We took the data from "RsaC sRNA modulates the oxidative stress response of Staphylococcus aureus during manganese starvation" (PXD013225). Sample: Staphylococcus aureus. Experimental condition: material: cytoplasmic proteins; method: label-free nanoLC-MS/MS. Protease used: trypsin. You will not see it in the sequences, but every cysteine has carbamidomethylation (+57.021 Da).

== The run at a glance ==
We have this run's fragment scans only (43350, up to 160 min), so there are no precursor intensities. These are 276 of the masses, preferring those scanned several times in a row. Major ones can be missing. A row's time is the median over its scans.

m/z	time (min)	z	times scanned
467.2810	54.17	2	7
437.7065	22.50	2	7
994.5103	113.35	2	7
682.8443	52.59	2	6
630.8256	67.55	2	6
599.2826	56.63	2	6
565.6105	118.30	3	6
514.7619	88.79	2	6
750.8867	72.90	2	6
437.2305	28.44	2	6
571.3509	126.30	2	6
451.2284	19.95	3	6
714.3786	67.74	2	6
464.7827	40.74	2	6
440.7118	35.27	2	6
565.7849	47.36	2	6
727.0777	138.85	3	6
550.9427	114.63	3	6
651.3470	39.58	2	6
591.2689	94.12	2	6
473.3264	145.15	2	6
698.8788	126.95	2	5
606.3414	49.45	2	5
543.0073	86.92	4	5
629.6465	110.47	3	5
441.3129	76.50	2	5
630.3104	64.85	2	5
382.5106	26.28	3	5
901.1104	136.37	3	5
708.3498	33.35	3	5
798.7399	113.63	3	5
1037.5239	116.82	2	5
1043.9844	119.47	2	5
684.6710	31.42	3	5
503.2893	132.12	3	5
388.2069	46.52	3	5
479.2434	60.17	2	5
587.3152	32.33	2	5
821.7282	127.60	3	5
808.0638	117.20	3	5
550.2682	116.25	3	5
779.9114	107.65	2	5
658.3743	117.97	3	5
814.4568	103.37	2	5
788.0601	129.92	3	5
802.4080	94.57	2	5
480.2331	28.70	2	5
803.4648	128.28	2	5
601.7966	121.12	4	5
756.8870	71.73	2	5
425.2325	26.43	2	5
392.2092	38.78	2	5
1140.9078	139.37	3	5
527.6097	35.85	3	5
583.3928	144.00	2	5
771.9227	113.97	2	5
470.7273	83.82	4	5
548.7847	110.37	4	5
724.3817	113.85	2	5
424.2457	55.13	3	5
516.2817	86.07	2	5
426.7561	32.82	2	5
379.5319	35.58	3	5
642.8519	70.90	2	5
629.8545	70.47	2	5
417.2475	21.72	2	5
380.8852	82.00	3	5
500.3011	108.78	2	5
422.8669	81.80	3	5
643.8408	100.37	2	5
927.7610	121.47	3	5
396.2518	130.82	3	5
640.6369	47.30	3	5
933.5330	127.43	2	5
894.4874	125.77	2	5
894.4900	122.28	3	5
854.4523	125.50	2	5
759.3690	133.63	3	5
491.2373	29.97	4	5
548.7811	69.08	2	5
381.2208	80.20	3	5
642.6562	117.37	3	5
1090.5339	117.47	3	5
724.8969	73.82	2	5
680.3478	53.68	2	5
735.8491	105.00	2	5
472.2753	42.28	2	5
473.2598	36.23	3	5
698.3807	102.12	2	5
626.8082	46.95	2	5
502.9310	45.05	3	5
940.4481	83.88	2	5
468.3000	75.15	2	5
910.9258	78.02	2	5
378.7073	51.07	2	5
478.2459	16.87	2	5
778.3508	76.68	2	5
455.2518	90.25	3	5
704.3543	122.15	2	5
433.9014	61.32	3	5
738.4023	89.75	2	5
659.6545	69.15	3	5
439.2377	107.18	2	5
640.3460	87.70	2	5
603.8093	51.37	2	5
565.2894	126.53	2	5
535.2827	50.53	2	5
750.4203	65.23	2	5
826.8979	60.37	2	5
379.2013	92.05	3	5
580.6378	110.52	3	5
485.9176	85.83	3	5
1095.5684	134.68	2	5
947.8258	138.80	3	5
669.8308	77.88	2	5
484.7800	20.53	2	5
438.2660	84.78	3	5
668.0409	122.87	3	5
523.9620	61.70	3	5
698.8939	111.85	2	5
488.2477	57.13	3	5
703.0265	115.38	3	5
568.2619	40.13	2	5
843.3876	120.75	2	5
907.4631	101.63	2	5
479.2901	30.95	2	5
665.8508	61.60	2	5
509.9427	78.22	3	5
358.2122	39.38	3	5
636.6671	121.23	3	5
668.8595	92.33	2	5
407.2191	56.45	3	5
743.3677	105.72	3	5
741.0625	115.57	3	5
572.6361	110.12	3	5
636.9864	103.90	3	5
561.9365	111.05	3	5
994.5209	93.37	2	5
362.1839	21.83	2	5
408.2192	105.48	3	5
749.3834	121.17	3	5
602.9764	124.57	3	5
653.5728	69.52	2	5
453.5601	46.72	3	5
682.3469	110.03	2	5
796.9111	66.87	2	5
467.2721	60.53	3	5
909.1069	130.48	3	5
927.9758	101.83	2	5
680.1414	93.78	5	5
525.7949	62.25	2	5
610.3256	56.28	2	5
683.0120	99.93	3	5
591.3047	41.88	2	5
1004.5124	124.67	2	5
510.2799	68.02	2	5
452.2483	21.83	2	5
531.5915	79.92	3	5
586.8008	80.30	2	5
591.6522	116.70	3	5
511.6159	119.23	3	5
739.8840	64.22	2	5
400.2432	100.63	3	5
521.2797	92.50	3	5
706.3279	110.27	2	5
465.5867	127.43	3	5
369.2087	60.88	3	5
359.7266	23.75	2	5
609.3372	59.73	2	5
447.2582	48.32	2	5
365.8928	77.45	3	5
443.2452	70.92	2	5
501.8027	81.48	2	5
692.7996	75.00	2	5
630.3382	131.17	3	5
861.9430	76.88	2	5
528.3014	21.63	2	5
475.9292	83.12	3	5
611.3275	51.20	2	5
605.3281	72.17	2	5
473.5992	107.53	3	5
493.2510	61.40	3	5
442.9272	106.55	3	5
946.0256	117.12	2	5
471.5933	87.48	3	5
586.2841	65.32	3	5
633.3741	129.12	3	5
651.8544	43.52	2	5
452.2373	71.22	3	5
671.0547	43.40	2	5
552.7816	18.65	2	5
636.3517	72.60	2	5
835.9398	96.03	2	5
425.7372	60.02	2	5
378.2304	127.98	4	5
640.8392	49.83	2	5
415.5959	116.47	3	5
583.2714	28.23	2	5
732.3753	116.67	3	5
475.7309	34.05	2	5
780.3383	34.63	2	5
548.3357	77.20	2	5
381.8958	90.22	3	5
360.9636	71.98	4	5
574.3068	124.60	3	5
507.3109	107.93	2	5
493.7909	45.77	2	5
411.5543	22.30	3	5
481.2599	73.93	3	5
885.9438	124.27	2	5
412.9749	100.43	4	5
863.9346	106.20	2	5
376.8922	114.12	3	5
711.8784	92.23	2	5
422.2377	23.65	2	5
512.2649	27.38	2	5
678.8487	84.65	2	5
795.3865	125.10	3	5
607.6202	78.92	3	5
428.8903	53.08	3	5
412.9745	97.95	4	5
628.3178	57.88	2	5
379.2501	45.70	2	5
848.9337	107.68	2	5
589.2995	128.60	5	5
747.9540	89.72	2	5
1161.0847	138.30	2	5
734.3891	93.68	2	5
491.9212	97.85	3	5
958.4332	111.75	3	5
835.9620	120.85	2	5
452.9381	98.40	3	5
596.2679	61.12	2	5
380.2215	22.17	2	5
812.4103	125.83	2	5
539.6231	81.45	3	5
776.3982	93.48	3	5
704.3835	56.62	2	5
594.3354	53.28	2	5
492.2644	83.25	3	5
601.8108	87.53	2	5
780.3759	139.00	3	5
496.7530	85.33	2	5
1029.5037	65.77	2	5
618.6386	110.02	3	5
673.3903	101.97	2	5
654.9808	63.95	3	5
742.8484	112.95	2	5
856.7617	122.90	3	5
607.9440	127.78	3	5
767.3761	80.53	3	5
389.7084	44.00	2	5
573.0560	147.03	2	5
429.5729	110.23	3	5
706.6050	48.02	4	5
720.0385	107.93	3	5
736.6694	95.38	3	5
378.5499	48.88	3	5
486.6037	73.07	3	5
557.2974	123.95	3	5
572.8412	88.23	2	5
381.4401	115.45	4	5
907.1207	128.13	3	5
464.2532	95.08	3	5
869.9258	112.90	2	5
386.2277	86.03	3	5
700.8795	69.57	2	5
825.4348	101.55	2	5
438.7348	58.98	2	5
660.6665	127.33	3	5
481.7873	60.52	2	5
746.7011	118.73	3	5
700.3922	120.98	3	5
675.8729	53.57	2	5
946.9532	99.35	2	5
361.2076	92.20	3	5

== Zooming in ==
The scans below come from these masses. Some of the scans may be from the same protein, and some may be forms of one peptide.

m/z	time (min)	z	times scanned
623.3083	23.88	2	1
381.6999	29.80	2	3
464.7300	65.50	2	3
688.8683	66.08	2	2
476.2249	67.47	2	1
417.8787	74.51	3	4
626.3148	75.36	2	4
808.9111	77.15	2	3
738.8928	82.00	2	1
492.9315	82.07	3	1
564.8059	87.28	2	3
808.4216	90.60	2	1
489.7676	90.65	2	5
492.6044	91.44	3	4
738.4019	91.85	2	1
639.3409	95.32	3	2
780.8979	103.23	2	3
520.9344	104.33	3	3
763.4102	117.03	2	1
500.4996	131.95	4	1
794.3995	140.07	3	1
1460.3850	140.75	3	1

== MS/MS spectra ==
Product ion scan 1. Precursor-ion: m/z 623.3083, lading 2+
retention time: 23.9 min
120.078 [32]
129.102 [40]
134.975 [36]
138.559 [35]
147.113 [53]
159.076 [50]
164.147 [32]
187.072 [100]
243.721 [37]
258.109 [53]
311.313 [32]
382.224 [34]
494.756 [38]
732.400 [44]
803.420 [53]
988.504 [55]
Matched peaks: y1 147.11, y6 732.40, y7 803.42, y9 988.50, y9^2+ 494.76, b2 187.07, b3 258.11, y1-H2O 129.10, a2 159.08
Best match: DAANAAQEKAEK [90%]
Source protein: Isocitrate dehydrogenase [NADP] (icd, P65099)

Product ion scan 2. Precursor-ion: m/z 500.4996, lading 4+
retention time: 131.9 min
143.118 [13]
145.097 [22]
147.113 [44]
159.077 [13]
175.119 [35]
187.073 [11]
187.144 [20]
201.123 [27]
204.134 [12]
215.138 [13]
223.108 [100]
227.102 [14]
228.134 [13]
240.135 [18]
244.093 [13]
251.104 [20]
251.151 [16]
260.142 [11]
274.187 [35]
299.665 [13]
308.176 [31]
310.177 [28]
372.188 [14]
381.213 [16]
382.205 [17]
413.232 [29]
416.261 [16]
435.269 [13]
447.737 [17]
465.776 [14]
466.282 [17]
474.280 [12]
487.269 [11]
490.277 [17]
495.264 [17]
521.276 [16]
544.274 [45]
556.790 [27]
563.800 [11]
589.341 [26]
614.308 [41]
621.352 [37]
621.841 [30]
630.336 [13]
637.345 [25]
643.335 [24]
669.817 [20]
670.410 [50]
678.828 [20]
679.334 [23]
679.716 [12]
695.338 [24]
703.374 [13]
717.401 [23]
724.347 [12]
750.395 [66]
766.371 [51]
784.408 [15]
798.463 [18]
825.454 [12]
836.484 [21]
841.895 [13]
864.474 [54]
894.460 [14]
Matched peaks: y1 147.11, y2 310.18, y3 381.21, y6 695.34, y7 766.37, y8 894.46, y8^2+ 447.74, y9^2+ 521.28, y10^2+ 556.79, y11^2+ 614.31, y12^2+ 678.83, b5 544.27, b6 643.34, y12-H2O^2+ 669.82, b13-H2O^2+ 679.33, a2 145.10, int(KQD) 372.19
Best match: ATKQDVEDAFKAANEAYK [99%]
Source protein: 1-pyrroline-5-carboxylate dehydrogenase (rocA, P63939)

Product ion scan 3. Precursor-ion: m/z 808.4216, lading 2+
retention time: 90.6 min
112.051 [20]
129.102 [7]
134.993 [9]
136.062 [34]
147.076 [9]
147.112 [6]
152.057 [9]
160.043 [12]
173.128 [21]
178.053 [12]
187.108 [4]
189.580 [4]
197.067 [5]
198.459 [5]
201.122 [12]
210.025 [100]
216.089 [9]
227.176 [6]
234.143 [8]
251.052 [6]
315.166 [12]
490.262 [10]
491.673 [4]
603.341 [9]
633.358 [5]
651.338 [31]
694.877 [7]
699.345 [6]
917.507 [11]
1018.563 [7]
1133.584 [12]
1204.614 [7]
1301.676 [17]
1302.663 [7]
Matched peaks: y1 147.11, y2 234.14, y5 490.26, y6 603.34, y9 917.51, y10 1018.56, y11 1133.58, y12 1204.61, y13 1301.68, y13^2+ 651.34, b2 201.12, b3 315.17, b7 699.35, y1-H2O 129.10, a2 173.13
Best match: SINPADTSQVIANASK [99%]
Source protein: 1-pyrroline-5-carboxylate dehydrogenase (rocA, P63939)

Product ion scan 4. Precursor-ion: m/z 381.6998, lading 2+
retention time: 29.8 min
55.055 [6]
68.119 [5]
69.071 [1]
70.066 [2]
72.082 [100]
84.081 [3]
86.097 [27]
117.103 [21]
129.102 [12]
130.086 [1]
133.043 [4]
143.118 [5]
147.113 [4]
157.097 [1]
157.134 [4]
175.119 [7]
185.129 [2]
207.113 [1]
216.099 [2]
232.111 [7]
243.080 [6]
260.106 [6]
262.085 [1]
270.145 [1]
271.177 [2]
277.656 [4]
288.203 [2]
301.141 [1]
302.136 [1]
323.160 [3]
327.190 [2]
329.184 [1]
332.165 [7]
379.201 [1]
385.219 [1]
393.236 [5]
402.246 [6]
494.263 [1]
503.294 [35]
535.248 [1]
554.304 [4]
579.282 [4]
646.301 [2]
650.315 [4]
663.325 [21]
Matched peaks: y1 175.12, y2 288.20, y3 402.25, y4 503.29, b3 260.11, y2-NH3 271.18, y3-NH3 385.22, a3 232.11, int(TNI) 329.18, imm(L/I) 86.10
Best match: MGATNIR [90%]
Source protein: Isocitrate dehydrogenase [NADP] (icd, P65099)

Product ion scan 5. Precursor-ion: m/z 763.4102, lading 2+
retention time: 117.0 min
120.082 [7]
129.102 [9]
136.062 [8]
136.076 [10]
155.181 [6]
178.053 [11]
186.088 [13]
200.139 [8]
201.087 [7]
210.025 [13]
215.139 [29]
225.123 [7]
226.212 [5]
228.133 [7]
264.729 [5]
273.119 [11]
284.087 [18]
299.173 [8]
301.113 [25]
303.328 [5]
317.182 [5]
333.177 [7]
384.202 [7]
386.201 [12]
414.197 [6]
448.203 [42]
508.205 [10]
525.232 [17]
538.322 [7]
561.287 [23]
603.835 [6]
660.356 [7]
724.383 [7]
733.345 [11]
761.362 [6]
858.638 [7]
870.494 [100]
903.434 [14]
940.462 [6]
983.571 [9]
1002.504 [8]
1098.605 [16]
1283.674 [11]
Matched peaks: y3 333.18, y4 448.20, y5 561.29, y6 660.36, y8 870.49, y9 983.57, y10 1098.61, y12 1283.67, y1-H2O 129.10, b2-H2O 225.12, b5-H2O 525.23, a2 215.14, int(GQ) 186.09, int(LGQ) 299.17, int(GQD) 301.11, int(LGQD) 414.20, int(PLVIN(deam)) 538.32
Best match: ELGQDIPLVIN(deam)GEK [99%]
Source protein: 1-pyrroline-5-carboxylate dehydrogenase (rocA, P63939)

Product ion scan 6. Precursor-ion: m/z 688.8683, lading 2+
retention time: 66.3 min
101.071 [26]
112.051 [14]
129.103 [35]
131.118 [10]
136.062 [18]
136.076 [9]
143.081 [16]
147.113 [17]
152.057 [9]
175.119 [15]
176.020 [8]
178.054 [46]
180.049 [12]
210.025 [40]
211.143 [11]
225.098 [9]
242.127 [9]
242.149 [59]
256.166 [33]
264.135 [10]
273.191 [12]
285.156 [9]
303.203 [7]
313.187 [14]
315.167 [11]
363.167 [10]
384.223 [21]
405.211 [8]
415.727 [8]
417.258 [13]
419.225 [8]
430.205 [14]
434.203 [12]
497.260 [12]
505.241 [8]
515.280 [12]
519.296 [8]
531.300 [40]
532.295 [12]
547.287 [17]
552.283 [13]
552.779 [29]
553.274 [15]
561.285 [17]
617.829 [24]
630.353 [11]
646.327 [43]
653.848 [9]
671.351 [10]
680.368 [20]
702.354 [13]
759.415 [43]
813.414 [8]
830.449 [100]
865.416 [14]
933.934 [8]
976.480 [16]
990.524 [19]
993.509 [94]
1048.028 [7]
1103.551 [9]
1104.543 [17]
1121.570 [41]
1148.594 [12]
Matched peaks: y1 147.11, y3 417.26, y4 531.30, y5 646.33, y6 759.42, y7 830.45, y7^2+ 415.73, y8 993.51, y8^2+ 497.26, y9 1121.57, y9^2+ 561.29, y10^2+ 617.83, b2 143.08, b3 256.17, b4 384.22, b5 547.29, y1-H2O 129.10, y7-NH3 813.41, y8-NH3 976.48, y9-H2O 1103.55, y9-NH3 1104.54, y9-H2O^2+ 552.28, y9-NH3^2+ 552.78, a5 519.30, int(IQ) 242.15, int(AIQ) 313.19, int(QYA) 363.17, int(IQY) 405.21, imm(Q) 101.07, imm(Y) 136.08
Best match: AAIQYAIDNNRK [99%]
Source protein: Isocitrate dehydrogenase [NADP] (icd, P65099)

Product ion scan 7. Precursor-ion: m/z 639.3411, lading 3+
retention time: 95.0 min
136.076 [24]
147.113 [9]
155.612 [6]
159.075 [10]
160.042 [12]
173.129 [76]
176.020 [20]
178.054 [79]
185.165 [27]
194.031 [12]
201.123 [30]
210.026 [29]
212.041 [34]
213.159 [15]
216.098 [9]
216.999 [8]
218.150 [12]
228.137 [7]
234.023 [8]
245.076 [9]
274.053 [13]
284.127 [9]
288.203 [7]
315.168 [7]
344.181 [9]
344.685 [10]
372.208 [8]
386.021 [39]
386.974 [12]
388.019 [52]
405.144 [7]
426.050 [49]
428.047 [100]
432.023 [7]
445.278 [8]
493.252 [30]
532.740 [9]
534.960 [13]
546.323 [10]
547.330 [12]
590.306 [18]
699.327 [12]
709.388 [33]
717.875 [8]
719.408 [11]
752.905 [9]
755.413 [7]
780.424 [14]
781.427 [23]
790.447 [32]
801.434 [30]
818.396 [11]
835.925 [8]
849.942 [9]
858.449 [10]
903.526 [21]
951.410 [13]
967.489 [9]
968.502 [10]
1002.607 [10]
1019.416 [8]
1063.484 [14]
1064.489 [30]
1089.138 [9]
Against scan 3, the neutral mass is about 300.17 Da heavier. Recurring here: that scan's b2, b3 and y1. Shifted by that mass, divided by the ion's charge: that scan's y5 to 790.45 (y8 here), y6 to 903.53 (y9 here), y13^2+ to 801.43 (y16^2+ here).
Matched peaks: y1 147.11, y7 719.41, y8 790.45, y9 903.53, y10 1002.61, y15^2+ 752.91, y16^2+ 801.43, y17^2+ 858.45, b2 201.12, b3 315.17, b7 699.33, y17-NH3^2+ 849.94, a2 173.13, int(PAD) 284.13
Best match: SINPADTSQVIANASKATK [99%]
Source protein: 1-pyrroline-5-carboxylate dehydrogenase (rocA, P63939)
Likely co-fragmented peptide: AGLHNPPMEDAAYTNIAK (3+), giving y2 218.15, y4 445.28, b5 493.25, y5 546.32, b6 590.31, y6 709.39, y7 780.42, b8 818.40

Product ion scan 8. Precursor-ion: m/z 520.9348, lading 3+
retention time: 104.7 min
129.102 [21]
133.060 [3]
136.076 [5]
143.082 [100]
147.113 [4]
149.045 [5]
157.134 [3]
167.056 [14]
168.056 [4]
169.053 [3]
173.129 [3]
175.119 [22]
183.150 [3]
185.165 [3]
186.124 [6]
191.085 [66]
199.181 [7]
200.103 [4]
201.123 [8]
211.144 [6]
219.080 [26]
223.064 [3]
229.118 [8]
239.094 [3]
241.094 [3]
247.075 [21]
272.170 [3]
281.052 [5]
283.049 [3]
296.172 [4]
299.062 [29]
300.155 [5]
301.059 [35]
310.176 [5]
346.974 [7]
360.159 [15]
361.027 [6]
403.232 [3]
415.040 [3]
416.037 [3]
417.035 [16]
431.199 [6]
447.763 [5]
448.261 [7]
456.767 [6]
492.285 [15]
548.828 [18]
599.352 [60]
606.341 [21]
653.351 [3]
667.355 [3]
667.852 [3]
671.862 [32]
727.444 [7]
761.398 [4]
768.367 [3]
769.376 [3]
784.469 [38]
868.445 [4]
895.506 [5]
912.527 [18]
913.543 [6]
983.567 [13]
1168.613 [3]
Matched peaks: y1 175.12, y3 403.23, y5 599.35, y6 727.44, y7 784.47, y8 912.53, y8^2+ 456.77, y9 983.57, y9^2+ 492.29, y10^2+ 548.83, y11^2+ 606.34, y12^2+ 671.86, b2 219.08, y8-NH3 895.51, y8-H2O^2+ 447.76, a2 191.09, int(GK) 186.12, int(AQ) 200.10, int(DL-CO) 201.12, int(DL) 229.12, int(MD) 247.08, int(DLA) 300.16, int(MDL) 360.16, int(MDLA) 431.20
Best match: SMMDLAQGKPVLDR [99%]
Source protein: 1-pyrroline-5-carboxylate dehydrogenase (rocA, P63939)

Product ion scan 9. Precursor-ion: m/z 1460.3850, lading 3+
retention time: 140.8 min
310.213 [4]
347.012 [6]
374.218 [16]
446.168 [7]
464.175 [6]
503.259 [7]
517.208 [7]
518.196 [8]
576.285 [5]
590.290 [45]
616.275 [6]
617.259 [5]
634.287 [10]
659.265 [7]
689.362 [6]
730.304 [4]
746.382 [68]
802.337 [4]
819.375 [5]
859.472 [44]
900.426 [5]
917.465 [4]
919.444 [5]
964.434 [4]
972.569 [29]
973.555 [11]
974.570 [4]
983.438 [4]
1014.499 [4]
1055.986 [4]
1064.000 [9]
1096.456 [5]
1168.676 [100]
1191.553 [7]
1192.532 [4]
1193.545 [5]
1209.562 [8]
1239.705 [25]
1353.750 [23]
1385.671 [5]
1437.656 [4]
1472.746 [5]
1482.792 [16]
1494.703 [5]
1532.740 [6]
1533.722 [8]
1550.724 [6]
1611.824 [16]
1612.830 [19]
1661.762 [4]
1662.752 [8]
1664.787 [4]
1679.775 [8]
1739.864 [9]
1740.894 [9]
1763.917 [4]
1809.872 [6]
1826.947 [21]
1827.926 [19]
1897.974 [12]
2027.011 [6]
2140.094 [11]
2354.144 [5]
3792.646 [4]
Matched peaks: no assignments
Best match: unknown

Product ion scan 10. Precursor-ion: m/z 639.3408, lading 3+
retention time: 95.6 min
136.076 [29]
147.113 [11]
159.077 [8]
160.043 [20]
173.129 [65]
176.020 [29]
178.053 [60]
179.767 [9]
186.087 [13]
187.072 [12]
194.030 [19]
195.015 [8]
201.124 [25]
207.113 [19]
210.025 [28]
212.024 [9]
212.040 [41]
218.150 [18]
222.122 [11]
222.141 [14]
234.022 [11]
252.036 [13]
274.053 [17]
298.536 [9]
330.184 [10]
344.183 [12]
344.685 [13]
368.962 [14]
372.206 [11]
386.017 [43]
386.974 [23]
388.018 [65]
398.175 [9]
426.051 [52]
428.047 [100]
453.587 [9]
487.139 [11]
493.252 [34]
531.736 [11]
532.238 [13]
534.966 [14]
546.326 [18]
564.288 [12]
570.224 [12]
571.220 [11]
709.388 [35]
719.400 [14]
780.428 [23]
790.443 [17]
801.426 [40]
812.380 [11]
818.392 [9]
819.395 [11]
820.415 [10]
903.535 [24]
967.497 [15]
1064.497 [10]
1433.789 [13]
The same precursor as scan 7. Shared peaks include scan 7's b2, y1, y7, y8, y9 and y16^2+.
Matched peaks: y1 147.11, y7 719.40, y8 790.44, y9 903.54, y16^2+ 801.43, b2 201.12, a2 173.13
Best match: SINPADTSQVIANASKATK [90%]
Source protein: 1-pyrroline-5-carboxylate dehydrogenase (rocA, P63939)
Likely co-fragmented peptide: AGLHNPPMEDAAYTNIAK (3+), giving y2 218.15, b5 493.25, y5 546.33, y6 709.39, y7 780.43

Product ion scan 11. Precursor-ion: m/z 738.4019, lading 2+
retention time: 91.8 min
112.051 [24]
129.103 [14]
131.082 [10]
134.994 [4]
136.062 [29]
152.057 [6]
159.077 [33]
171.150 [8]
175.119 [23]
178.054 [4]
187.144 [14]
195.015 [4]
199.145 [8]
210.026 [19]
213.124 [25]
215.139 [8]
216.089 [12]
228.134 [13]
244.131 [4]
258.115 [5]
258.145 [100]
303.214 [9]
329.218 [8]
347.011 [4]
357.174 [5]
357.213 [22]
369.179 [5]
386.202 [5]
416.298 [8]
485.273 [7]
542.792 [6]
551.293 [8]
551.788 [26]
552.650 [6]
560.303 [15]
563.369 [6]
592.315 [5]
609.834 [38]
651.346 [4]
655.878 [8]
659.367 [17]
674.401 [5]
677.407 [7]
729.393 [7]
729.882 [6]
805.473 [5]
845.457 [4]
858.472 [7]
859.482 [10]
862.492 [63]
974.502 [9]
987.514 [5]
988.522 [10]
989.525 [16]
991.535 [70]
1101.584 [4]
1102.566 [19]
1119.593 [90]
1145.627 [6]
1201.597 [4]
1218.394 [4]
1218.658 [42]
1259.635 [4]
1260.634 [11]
Matched peaks: y1 175.12, y2 303.21, y3 416.30, y4 563.37, y5 677.41, y6 805.47, y7 862.49, y8 991.54, y9 1119.59, y9^2+ 560.30, y10 1218.66, y10^2+ 609.83, y11^2+ 659.37, b2 159.08, b3 258.15, b4 357.21, b5 485.27, b12^2+ 651.35, y7-NH3 845.46, y8-NH3 974.50, y9-H2O 1101.58, y9-NH3 1102.57, y9-H2O^2+ 551.29, y9-NH3^2+ 551.79, a2 131.08, a4 329.22, precursor-H2O^2+ 729.39, int(VV-CO) 171.15, int(VV) 199.15, int(VQ) 228.13
Best match: SAVVQEGQNFLKR [99%]
Source protein: 1-pyrroline-5-carboxylate dehydrogenase (rocA, P63939)

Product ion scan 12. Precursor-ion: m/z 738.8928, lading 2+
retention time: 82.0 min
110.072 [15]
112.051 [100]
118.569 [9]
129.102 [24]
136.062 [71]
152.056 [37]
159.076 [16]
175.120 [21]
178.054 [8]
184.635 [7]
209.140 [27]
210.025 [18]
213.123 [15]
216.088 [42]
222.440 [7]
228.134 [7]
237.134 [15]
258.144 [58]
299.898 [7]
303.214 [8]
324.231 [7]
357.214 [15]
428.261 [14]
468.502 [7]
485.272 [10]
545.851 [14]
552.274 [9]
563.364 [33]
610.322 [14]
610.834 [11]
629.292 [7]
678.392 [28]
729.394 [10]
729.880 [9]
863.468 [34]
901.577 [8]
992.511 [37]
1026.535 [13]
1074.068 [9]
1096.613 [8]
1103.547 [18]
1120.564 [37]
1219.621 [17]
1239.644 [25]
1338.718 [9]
Compared with scan 11, the neutral mass is about 0.98 Da heavier. The peaks in common include scan 11's b2, b3, b4, b5, y1, y2 and y4. Shifted by that mass: that scan's y5 to 678.39, y7 to 863.47, y8 to 992.51, y9 to 1120.56, y10 to 1219.62.
Matched peaks: y1 175.12, y2 303.21, y4 563.36, y5 678.39, y7 863.47, y8 992.51, y9 1120.56, y10 1219.62, y10^2+ 610.32, b2 159.08, b3 258.14, b4 357.21, b5 485.27, y9-NH3 1103.55, y9-NH3^2+ 552.27, precursor-H2O^2+ 729.88
Best match: SAVVQEGQN(deam)FLKR [99%]
Source protein: 1-pyrroline-5-carboxylate dehydrogenase (rocA, P63939)

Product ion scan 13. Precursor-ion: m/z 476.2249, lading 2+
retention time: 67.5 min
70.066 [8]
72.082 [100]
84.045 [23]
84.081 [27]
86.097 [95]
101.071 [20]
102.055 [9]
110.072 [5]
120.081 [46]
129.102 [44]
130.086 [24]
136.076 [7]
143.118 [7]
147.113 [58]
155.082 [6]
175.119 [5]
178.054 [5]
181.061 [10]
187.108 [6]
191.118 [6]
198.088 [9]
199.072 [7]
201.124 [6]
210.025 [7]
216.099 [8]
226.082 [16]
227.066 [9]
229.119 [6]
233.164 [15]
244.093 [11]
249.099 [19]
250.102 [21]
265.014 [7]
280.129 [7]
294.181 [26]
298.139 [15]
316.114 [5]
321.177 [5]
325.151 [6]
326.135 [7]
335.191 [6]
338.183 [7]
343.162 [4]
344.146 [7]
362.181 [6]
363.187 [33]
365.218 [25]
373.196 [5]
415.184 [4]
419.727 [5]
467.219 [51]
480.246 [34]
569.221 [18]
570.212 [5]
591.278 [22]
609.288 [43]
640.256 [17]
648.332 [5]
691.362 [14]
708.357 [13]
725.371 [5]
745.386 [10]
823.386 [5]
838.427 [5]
Matched peaks: y1 147.11, y2 294.18, y3 365.22, y4 480.25, y5 609.29, y6 708.36, y7 823.39, b2 244.09, b3 343.16, y1-H2O 129.10, y1-NH3 130.09, y5-H2O 591.28, b2-H2O 226.08, b2-NH3 227.07, b3-H2O 325.15, b3-NH3 326.14, b5-H2O 569.22, b6-H2O 640.26, a1 101.07, a2 216.10, precursor-H2O^2+ 467.22, int(VE-CO) 201.12, int(VE) 229.12, int(EDA) 316.11, int(DVE) 344.15, int(VEDA) 415.18, imm(V) 72.08, imm(E-H2O) 84.05, imm(K-NH3) 84.08, imm(E) 102.06, imm(F) 120.08
Best match: QDVEDAFK [99%]
Source protein: 1-pyrroline-5-carboxylate dehydrogenase (rocA, P63939)

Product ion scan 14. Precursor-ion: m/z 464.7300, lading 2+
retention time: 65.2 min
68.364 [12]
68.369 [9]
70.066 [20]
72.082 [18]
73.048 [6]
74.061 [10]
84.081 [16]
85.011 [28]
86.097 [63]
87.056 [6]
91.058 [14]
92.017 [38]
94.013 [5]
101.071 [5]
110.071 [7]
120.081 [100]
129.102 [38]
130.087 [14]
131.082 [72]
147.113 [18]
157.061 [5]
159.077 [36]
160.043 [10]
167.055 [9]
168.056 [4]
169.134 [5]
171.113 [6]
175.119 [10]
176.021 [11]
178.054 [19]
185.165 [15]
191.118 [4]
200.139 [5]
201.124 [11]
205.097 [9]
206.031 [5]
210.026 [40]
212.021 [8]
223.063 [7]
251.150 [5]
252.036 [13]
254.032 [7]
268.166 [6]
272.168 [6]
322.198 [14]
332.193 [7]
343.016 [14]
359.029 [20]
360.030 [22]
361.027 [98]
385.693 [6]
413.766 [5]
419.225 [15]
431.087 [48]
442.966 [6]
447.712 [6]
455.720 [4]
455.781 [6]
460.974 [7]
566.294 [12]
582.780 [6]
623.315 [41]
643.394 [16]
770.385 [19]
Matched peaks: y1 147.11, y3 332.19, y4 419.23, y5 566.29, y6 623.32, y7 770.39, y7^2+ 385.69, b2 159.08, y1-H2O 129.10, y1-NH3 130.09, a2 131.08, imm(K-NH3) 84.08, imm(Q) 101.07, imm(F) 120.08
Best match: SAFGFSGQK [99%]
Source protein: 1-pyrroline-5-carboxylate dehydrogenase (rocA, P63939)

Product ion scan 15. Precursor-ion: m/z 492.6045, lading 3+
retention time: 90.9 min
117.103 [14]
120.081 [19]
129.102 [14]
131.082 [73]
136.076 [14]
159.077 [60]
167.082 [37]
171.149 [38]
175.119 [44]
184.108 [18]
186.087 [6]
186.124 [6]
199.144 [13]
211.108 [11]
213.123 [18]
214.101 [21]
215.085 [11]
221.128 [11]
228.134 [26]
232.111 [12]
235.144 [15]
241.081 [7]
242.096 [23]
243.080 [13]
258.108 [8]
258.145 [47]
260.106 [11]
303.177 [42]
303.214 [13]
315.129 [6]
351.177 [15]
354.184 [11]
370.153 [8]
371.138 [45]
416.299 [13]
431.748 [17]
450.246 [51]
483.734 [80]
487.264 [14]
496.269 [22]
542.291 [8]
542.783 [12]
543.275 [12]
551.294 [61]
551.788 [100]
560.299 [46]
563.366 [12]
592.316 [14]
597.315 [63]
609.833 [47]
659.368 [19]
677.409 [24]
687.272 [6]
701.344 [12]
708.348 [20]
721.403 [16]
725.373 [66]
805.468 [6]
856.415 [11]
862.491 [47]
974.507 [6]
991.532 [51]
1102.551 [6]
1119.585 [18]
Same neutral mass as scan 11, at another charge. The peaks in common include scan 11's y5, y6, y7, y8, y9, y9^2+, y10^2+ and y11^2+.
Matched peaks: y1 175.12, y2 303.21, y3 416.30, y4 563.37, y5 677.41, y6 805.47, y7 862.49, y7^2+ 431.75, y8 991.53, y8^2+ 496.27, y9 1119.59, y9^2+ 560.30, y10^2+ 609.83, y11^2+ 659.37, b2 159.08, b3 258.15, y8-NH3 974.51, y8-H2O^2+ 487.26, y9-H2O^2+ 551.29, y9-NH3^2+ 551.79, a2 131.08, int(VV-CO) 171.15, int(GQ) 186.09, int(VV) 199.14, int(VQ) 228.13, int(QE) 258.11, int(QEG) 315.13, imm(F) 120.08
Best match: SAVVQEGQNFLKR [99%]
Source protein: 1-pyrroline-5-carboxylate dehydrogenase (rocA, P63939)

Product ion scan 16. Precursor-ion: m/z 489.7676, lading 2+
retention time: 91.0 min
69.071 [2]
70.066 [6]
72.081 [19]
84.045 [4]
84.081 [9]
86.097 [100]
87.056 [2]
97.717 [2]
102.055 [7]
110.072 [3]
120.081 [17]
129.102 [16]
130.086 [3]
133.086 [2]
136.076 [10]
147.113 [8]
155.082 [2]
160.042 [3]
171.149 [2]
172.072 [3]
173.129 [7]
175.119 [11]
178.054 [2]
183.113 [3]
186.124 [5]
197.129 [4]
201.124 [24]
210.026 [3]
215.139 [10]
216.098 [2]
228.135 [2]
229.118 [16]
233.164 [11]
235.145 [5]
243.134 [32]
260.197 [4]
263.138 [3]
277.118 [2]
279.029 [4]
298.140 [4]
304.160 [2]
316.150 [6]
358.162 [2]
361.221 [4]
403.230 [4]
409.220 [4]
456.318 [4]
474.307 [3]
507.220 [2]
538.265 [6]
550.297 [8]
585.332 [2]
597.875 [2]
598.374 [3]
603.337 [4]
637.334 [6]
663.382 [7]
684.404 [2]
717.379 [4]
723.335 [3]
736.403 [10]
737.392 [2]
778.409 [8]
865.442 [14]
Matched peaks: y1 175.12, y2 304.16, y3 403.23, y4 550.30, y5 663.38, y6 778.41, y7 865.44, b2 201.12, b3 316.15, b2-H2O 183.11, b3-H2O 298.14, a2 173.13, int(DL) 229.12, imm(V) 72.08, imm(E-H2O) 84.05, imm(L/I) 86.10, imm(E) 102.06, imm(F) 120.08
Best match: ISDLFVER [99%]
Source protein: Manganese transport regulator (BN1321_150074, A0A0U1MF84)

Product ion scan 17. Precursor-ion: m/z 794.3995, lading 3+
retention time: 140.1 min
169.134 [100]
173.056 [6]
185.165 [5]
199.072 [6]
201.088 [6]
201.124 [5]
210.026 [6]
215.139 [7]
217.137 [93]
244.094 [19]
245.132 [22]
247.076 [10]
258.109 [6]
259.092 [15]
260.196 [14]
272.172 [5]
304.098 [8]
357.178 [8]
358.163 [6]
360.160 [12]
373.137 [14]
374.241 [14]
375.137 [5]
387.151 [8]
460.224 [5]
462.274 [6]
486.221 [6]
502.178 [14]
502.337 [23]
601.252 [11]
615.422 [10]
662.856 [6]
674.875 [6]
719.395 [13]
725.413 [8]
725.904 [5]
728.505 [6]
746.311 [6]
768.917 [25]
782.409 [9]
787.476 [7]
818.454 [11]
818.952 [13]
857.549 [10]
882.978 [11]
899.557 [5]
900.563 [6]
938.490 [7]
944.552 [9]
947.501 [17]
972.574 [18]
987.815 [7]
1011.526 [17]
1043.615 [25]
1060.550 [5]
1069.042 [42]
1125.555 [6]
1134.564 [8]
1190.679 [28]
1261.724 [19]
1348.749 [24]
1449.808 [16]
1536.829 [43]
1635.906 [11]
Matched peaks: y2 260.20, y3 374.24, y4 502.34, y5 615.42, y6 728.51, y7 857.55, y8 972.57, y9 1043.62, y10 1190.68, y11 1261.72, y12 1348.75, y12^2+ 674.88, y13 1449.81, y13^2+ 725.41, y14 1536.83, y14^2+ 768.92, y15 1635.91, y15^2+ 818.45, y16^2+ 882.98, y17^2+ 947.50, y19^2+ 1011.53, y20^2+ 1069.04, y21^2+ 1134.56, b2 245.13, b3 360.16, b7 746.31, y17-H2O^2+ 938.49, y21-H2O^2+ 1125.56, a2 217.14, int(DG) 173.06, int(AE) 201.09, int(DGA) 244.09, int(MD) 247.08, int(GAE) 258.11, int(EE) 259.09, int(MDG) 304.10, int(EEV) 358.16, int(DGAE) 373.14, int(MDGA) 375.14, int(GAEE) 387.15, y15^2+ iso1 818.95
Best match: LMDGAEEVSTSAFADELIKNLK [99%]
Source protein: Isocitrate dehydrogenase [NADP] (icd, P65099)

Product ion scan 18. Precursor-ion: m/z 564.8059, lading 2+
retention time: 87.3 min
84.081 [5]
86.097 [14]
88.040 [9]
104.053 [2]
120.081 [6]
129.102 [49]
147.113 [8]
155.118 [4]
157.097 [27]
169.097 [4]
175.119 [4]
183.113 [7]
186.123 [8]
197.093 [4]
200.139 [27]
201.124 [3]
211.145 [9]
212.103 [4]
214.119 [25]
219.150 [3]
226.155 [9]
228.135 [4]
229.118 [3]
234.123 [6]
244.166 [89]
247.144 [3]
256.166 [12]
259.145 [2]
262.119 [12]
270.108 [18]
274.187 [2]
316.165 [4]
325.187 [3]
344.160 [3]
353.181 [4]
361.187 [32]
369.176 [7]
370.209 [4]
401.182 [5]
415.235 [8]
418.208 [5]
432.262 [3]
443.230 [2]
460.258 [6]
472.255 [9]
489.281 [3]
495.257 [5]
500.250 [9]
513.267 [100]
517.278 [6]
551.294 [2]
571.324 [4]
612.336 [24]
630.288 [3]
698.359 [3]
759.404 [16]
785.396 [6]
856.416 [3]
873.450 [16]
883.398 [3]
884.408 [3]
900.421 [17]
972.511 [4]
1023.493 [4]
Matched peaks: y1 147.11, y2 244.17, y5 513.27, y6 612.34, y7 759.40, y8 873.45, y9 972.51, b2 157.10, b3 256.17, b4 370.21, b5 517.28, y2-H2O 226.16, y5-H2O 495.26, y8-NH3 856.42, b4-NH3 353.18, b5-NH3 500.25, a2 129.10, a5 489.28, int(VN-CO) 186.12, int(VN) 214.12, int(FV-CO) 219.15, int(NF-CO) 234.12, int(FV) 247.14, int(NF) 262.12, int(PGD) 270.11, int(VNF) 361.19, int(VPGD) 369.18, int(VVNF) 460.26, imm(K-NH3) 84.08, imm(D) 88.04, imm(F) 120.08
Best match: GVVNFVPGDPK [99%]
Source protein: 1-pyrroline-5-carboxylate dehydrogenase (rocA, P63939)

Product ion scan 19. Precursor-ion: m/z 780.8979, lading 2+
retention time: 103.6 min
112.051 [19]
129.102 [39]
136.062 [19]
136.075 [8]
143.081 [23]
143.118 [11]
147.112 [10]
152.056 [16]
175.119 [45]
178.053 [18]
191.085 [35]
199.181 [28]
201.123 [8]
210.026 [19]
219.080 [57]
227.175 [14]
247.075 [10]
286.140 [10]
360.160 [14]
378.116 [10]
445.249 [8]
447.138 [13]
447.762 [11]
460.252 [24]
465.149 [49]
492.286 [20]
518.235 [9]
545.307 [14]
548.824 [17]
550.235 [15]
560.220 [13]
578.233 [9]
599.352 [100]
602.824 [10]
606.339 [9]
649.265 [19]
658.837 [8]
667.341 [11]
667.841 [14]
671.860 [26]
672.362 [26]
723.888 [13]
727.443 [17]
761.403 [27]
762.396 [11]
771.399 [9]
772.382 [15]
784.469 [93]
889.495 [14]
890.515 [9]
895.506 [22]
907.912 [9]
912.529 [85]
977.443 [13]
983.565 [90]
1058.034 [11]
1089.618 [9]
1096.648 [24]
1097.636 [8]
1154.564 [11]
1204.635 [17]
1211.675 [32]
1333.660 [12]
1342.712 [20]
Same neutral mass as scan 8, in a different charge state. Recurring here: scan 8's y6, y7, y8, y9, y9^2+, y10^2+, y11^2+ and y12^2+.
Matched peaks: y1 175.12, y5 599.35, y6 727.44, y7 784.47, y8 912.53, y9 983.57, y9^2+ 492.29, y10 1096.65, y10^2+ 548.82, y11 1211.68, y11^2+ 606.34, y12 1342.71, y12^2+ 671.86, b2 219.08, b4 465.15, b5 578.23, b6 649.27, y8-NH3 895.51, y8-H2O^2+ 447.76, b4-H2O 447.14, b5-H2O 560.22, a2 191.09, a5 550.24, precursor-NH3^2+ 772.38, int(MD) 247.08, int(MDL) 360.16, int(MMD) 378.12, y12^2+ iso1 672.36
Best match: SMMDLAQGKPVLDR [99%]
Source protein: 1-pyrroline-5-carboxylate dehydrogenase (rocA, P63939)

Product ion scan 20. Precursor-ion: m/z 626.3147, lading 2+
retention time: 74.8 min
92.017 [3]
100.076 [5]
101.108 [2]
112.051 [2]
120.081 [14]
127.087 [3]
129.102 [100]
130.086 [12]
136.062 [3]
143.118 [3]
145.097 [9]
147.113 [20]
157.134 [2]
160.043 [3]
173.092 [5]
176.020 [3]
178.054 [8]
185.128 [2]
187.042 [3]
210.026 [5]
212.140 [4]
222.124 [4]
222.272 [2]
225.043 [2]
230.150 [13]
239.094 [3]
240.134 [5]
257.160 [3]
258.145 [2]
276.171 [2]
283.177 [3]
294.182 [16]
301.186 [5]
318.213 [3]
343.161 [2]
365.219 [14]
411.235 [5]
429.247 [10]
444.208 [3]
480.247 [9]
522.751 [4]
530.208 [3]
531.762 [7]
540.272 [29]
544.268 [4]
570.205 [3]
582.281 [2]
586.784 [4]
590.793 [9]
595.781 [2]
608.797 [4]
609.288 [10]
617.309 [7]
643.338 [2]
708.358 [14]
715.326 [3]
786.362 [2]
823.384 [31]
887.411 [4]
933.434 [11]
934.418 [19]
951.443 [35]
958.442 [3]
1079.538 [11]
Against scan 13, this peptide measures about 300.18 Da heavier. Recurring here: scan 13's y1, y2, y3, y4, y5, y6 and y7. Moved by the same mass: that scan's b2 to 544.27 (b5 here), b3 to 643.34 (b6 here).
Matched peaks: y1 147.11, y2 294.18, y3 365.22, y4 480.25, y5 609.29, y6 708.36, y7 823.38, y8 951.44, y9 1079.54, y9^2+ 540.27, y10^2+ 590.79, b2 173.09, b3 301.19, b4 429.25, b5 544.27, b6 643.34, b8 887.41, b8^2+ 444.21, b9 958.44, y1-H2O 129.10, y1-NH3 130.09, y2-H2O 276.17, y8-H2O 933.43, y8-NH3 934.42, y9-NH3^2+ 531.76, y10-NH3^2+ 582.28, b3-H2O 283.18, b4-H2O 411.24, a2 145.10, precursor-H2O^2+ 617.31, int(TK-H2O) 212.14, int(TK) 230.15, int(KQ) 257.16, int(QDV) 343.16, imm(K) 101.11, imm(F) 120.08
Best match: ATKQDVEDAFK [99%]
Source protein: 1-pyrroline-5-carboxylate dehydrogenase (rocA, P63939)

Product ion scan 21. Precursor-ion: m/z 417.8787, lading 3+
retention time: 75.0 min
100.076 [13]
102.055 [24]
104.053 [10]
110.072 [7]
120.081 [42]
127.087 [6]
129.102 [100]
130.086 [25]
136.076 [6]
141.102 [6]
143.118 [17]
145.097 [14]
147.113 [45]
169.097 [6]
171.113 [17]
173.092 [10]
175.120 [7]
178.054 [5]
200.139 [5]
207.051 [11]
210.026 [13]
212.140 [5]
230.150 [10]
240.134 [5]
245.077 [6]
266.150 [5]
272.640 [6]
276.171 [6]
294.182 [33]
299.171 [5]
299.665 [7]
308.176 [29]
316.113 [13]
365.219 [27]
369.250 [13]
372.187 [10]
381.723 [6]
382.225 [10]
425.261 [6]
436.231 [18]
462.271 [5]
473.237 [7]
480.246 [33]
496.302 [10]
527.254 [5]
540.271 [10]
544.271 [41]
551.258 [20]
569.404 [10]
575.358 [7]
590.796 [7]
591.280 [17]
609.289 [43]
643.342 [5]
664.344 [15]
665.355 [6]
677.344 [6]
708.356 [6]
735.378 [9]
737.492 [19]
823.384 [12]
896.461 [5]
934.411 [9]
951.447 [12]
Same neutral mass as scan 20, at another charge and at about the same time. Recurring here: scan 20's y3, y4, y5, y6, y7, y8, y9^2+ and y10^2+.
Matched peaks: y1 147.11, y2 294.18, y3 365.22, y4 480.25, y5 609.29, y6 708.36, y7 823.38, y8 951.45, y9^2+ 540.27, y10^2+ 590.80, b2 173.09, b5 544.27, b5^2+ 272.64, b6 643.34, y1-H2O 129.10, y1-NH3 130.09, y2-H2O 276.17, y5-H2O 591.28, y8-NH3 934.41, a2 145.10, int(TK-H2O) 212.14, int(TK) 230.15, int(ED) 245.08, int(EDA) 316.11, int(KQD) 372.19, int(TKQD) 473.24, imm(E) 102.06, imm(F) 120.08
Best match: ATKQDVEDAFK [99%]
Source protein: 1-pyrroline-5-carboxylate dehydrogenase (rocA, P63939)

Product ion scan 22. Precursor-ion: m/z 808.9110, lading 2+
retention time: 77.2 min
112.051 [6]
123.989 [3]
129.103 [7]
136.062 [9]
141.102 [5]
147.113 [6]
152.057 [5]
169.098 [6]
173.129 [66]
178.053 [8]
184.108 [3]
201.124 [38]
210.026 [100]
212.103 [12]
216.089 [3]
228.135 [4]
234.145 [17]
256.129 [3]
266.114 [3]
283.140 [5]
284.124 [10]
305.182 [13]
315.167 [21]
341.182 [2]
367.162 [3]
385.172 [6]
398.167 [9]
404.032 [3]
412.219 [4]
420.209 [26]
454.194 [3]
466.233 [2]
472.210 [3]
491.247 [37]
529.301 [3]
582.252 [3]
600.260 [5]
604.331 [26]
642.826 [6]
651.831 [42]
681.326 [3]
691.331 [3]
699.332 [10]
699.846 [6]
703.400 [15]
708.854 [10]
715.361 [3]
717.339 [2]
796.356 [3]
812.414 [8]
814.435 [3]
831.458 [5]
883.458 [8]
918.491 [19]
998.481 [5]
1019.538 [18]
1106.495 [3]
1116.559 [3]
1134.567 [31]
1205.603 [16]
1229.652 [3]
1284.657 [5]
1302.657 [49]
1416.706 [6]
Relative to scan 3, the neutral mass is about 0.98 Da heavier. The peaks in common include scan 3's b2, b3, b7, y1 and y2. Shifted by that mass: scan 3's y5 to 491.25, y6 to 604.33, y9 to 918.49, y10 to 1019.54, y11 to 1134.57.
Matched peaks: y1 147.11, y2 234.15, y3 305.18, y4 420.21, y5 491.25, y6 604.33, y7 703.40, y8 831.46, y9 918.49, y10 1019.54, y11 1134.57, y12 1205.60, y13 1302.66, y13^2+ 651.83, y14 1416.71, y14^2+ 708.85, b2 201.12, b3 315.17, b4 412.22, b7 699.33, y1-H2O 129.10, y8-NH3 814.44, y11-H2O 1116.56, y13-H2O^2+ 642.83, y14-H2O^2+ 699.85, b5-NH3 466.23, b7-H2O 681.33, a2 173.13, int(PA-CO) 141.10, int(PA) 169.10, int(NP-CO) 184.11, int(NP) 212.10, int(IN) 228.14, int(NPA) 283.14, int(PAD) 284.12, int(PADT) 385.17, int(NPAD) 398.17, int(PADTSQ) 600.26
Best match: SINPADTSQVIAN(deam)ASK [99%]
Source protein: 1-pyrroline-5-carboxylate dehydrogenase (rocA, P63939)

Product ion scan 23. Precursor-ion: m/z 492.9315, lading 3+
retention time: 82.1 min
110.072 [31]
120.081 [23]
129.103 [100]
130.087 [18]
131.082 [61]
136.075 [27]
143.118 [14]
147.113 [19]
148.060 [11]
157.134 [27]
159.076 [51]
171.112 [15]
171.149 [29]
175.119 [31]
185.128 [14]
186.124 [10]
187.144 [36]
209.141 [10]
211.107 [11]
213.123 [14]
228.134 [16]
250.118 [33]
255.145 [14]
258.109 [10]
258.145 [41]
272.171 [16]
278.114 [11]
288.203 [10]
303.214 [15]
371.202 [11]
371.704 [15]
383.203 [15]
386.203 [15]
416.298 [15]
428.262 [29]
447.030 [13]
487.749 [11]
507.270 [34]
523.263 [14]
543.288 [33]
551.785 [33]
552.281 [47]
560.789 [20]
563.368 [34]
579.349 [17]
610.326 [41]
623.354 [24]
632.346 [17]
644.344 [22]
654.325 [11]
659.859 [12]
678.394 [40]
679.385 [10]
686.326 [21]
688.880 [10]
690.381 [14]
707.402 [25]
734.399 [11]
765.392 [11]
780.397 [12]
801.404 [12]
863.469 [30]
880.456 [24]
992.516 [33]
Same neutral mass as scan 12, at another charge and at about the same time. The peaks in common include scan 12's b3, y1, y2, y4, y5, y7, y8 and y10^2+.
Matched peaks: y1 175.12, y2 303.21, y3 416.30, y4 563.37, y5 678.39, y7 863.47, y8 992.52, y9^2+ 560.79, y10^2+ 610.33, y11^2+ 659.86, b2 159.08, b3 258.15, y9-H2O^2+ 551.79, y9-NH3^2+ 552.28, a2 131.08, imm(F) 120.08
Best match: SAVVQEGQN(deam)FLKR [99%]
Source protein: 1-pyrroline-5-carboxylate dehydrogenase (rocA, P63939)

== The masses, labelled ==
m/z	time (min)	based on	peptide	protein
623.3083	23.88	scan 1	DAANAAQEKAEK	icd
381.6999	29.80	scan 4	MGATNIR	icd
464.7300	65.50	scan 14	SAFGFSGQK	rocA
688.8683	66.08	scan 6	AAIQYAIDNNRK	icd
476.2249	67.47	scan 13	QDVEDAFK	rocA
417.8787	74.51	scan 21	ATKQDVEDAFK	rocA
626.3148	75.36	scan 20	ATKQDVEDAFK	rocA
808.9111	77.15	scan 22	SINPADTSQVIAN(deam)ASK	rocA
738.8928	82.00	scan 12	SAVVQEGQN(deam)FLKR	rocA
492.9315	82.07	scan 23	SAVVQEGQN(deam)FLKR	rocA
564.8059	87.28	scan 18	GVVNFVPGDPK	rocA
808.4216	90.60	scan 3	SINPADTSQVIANASK	rocA
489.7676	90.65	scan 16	ISDLFVER	Manganese transport regulator (A0A0U1MF84)
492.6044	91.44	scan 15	SAVVQEGQNFLKR	rocA
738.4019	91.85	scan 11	SAVVQEGQNFLKR	rocA
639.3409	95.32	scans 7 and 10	SINPADTSQVIANASKATK	rocA
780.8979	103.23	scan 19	SMMDLAQGKPVLDR	rocA
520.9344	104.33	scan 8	SMMDLAQGKPVLDR	rocA
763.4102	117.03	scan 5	ELGQDIPLVIN(deam)GEK	rocA
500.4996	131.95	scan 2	ATKQDVEDAFKAANEAYK	rocA
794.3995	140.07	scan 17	LMDGAEEVSTSAFADELIKNLK	icd
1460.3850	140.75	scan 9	unknown	-

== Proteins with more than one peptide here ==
- Scans 1, 4, 6 and 17: 4 peptides of Isocitrate dehydrogenase [NADP] (icd, P65099). These scans cover residues 173-179, 202-213, 263-274 and 401-422 of its 422 residues.
- Scans 2, 3, 5, 7, 8, 10, 11, 12, 13, 14, 15, 18, 19, 20, 21, 22 and 23: 10 peptides of 1-pyrroline-5-carboxylate dehydrogenase (rocA, P63939). These scans cover residues 32-45, 54-87, 147-160, 229-239, 270-282 and 311-319 of its 514 residues.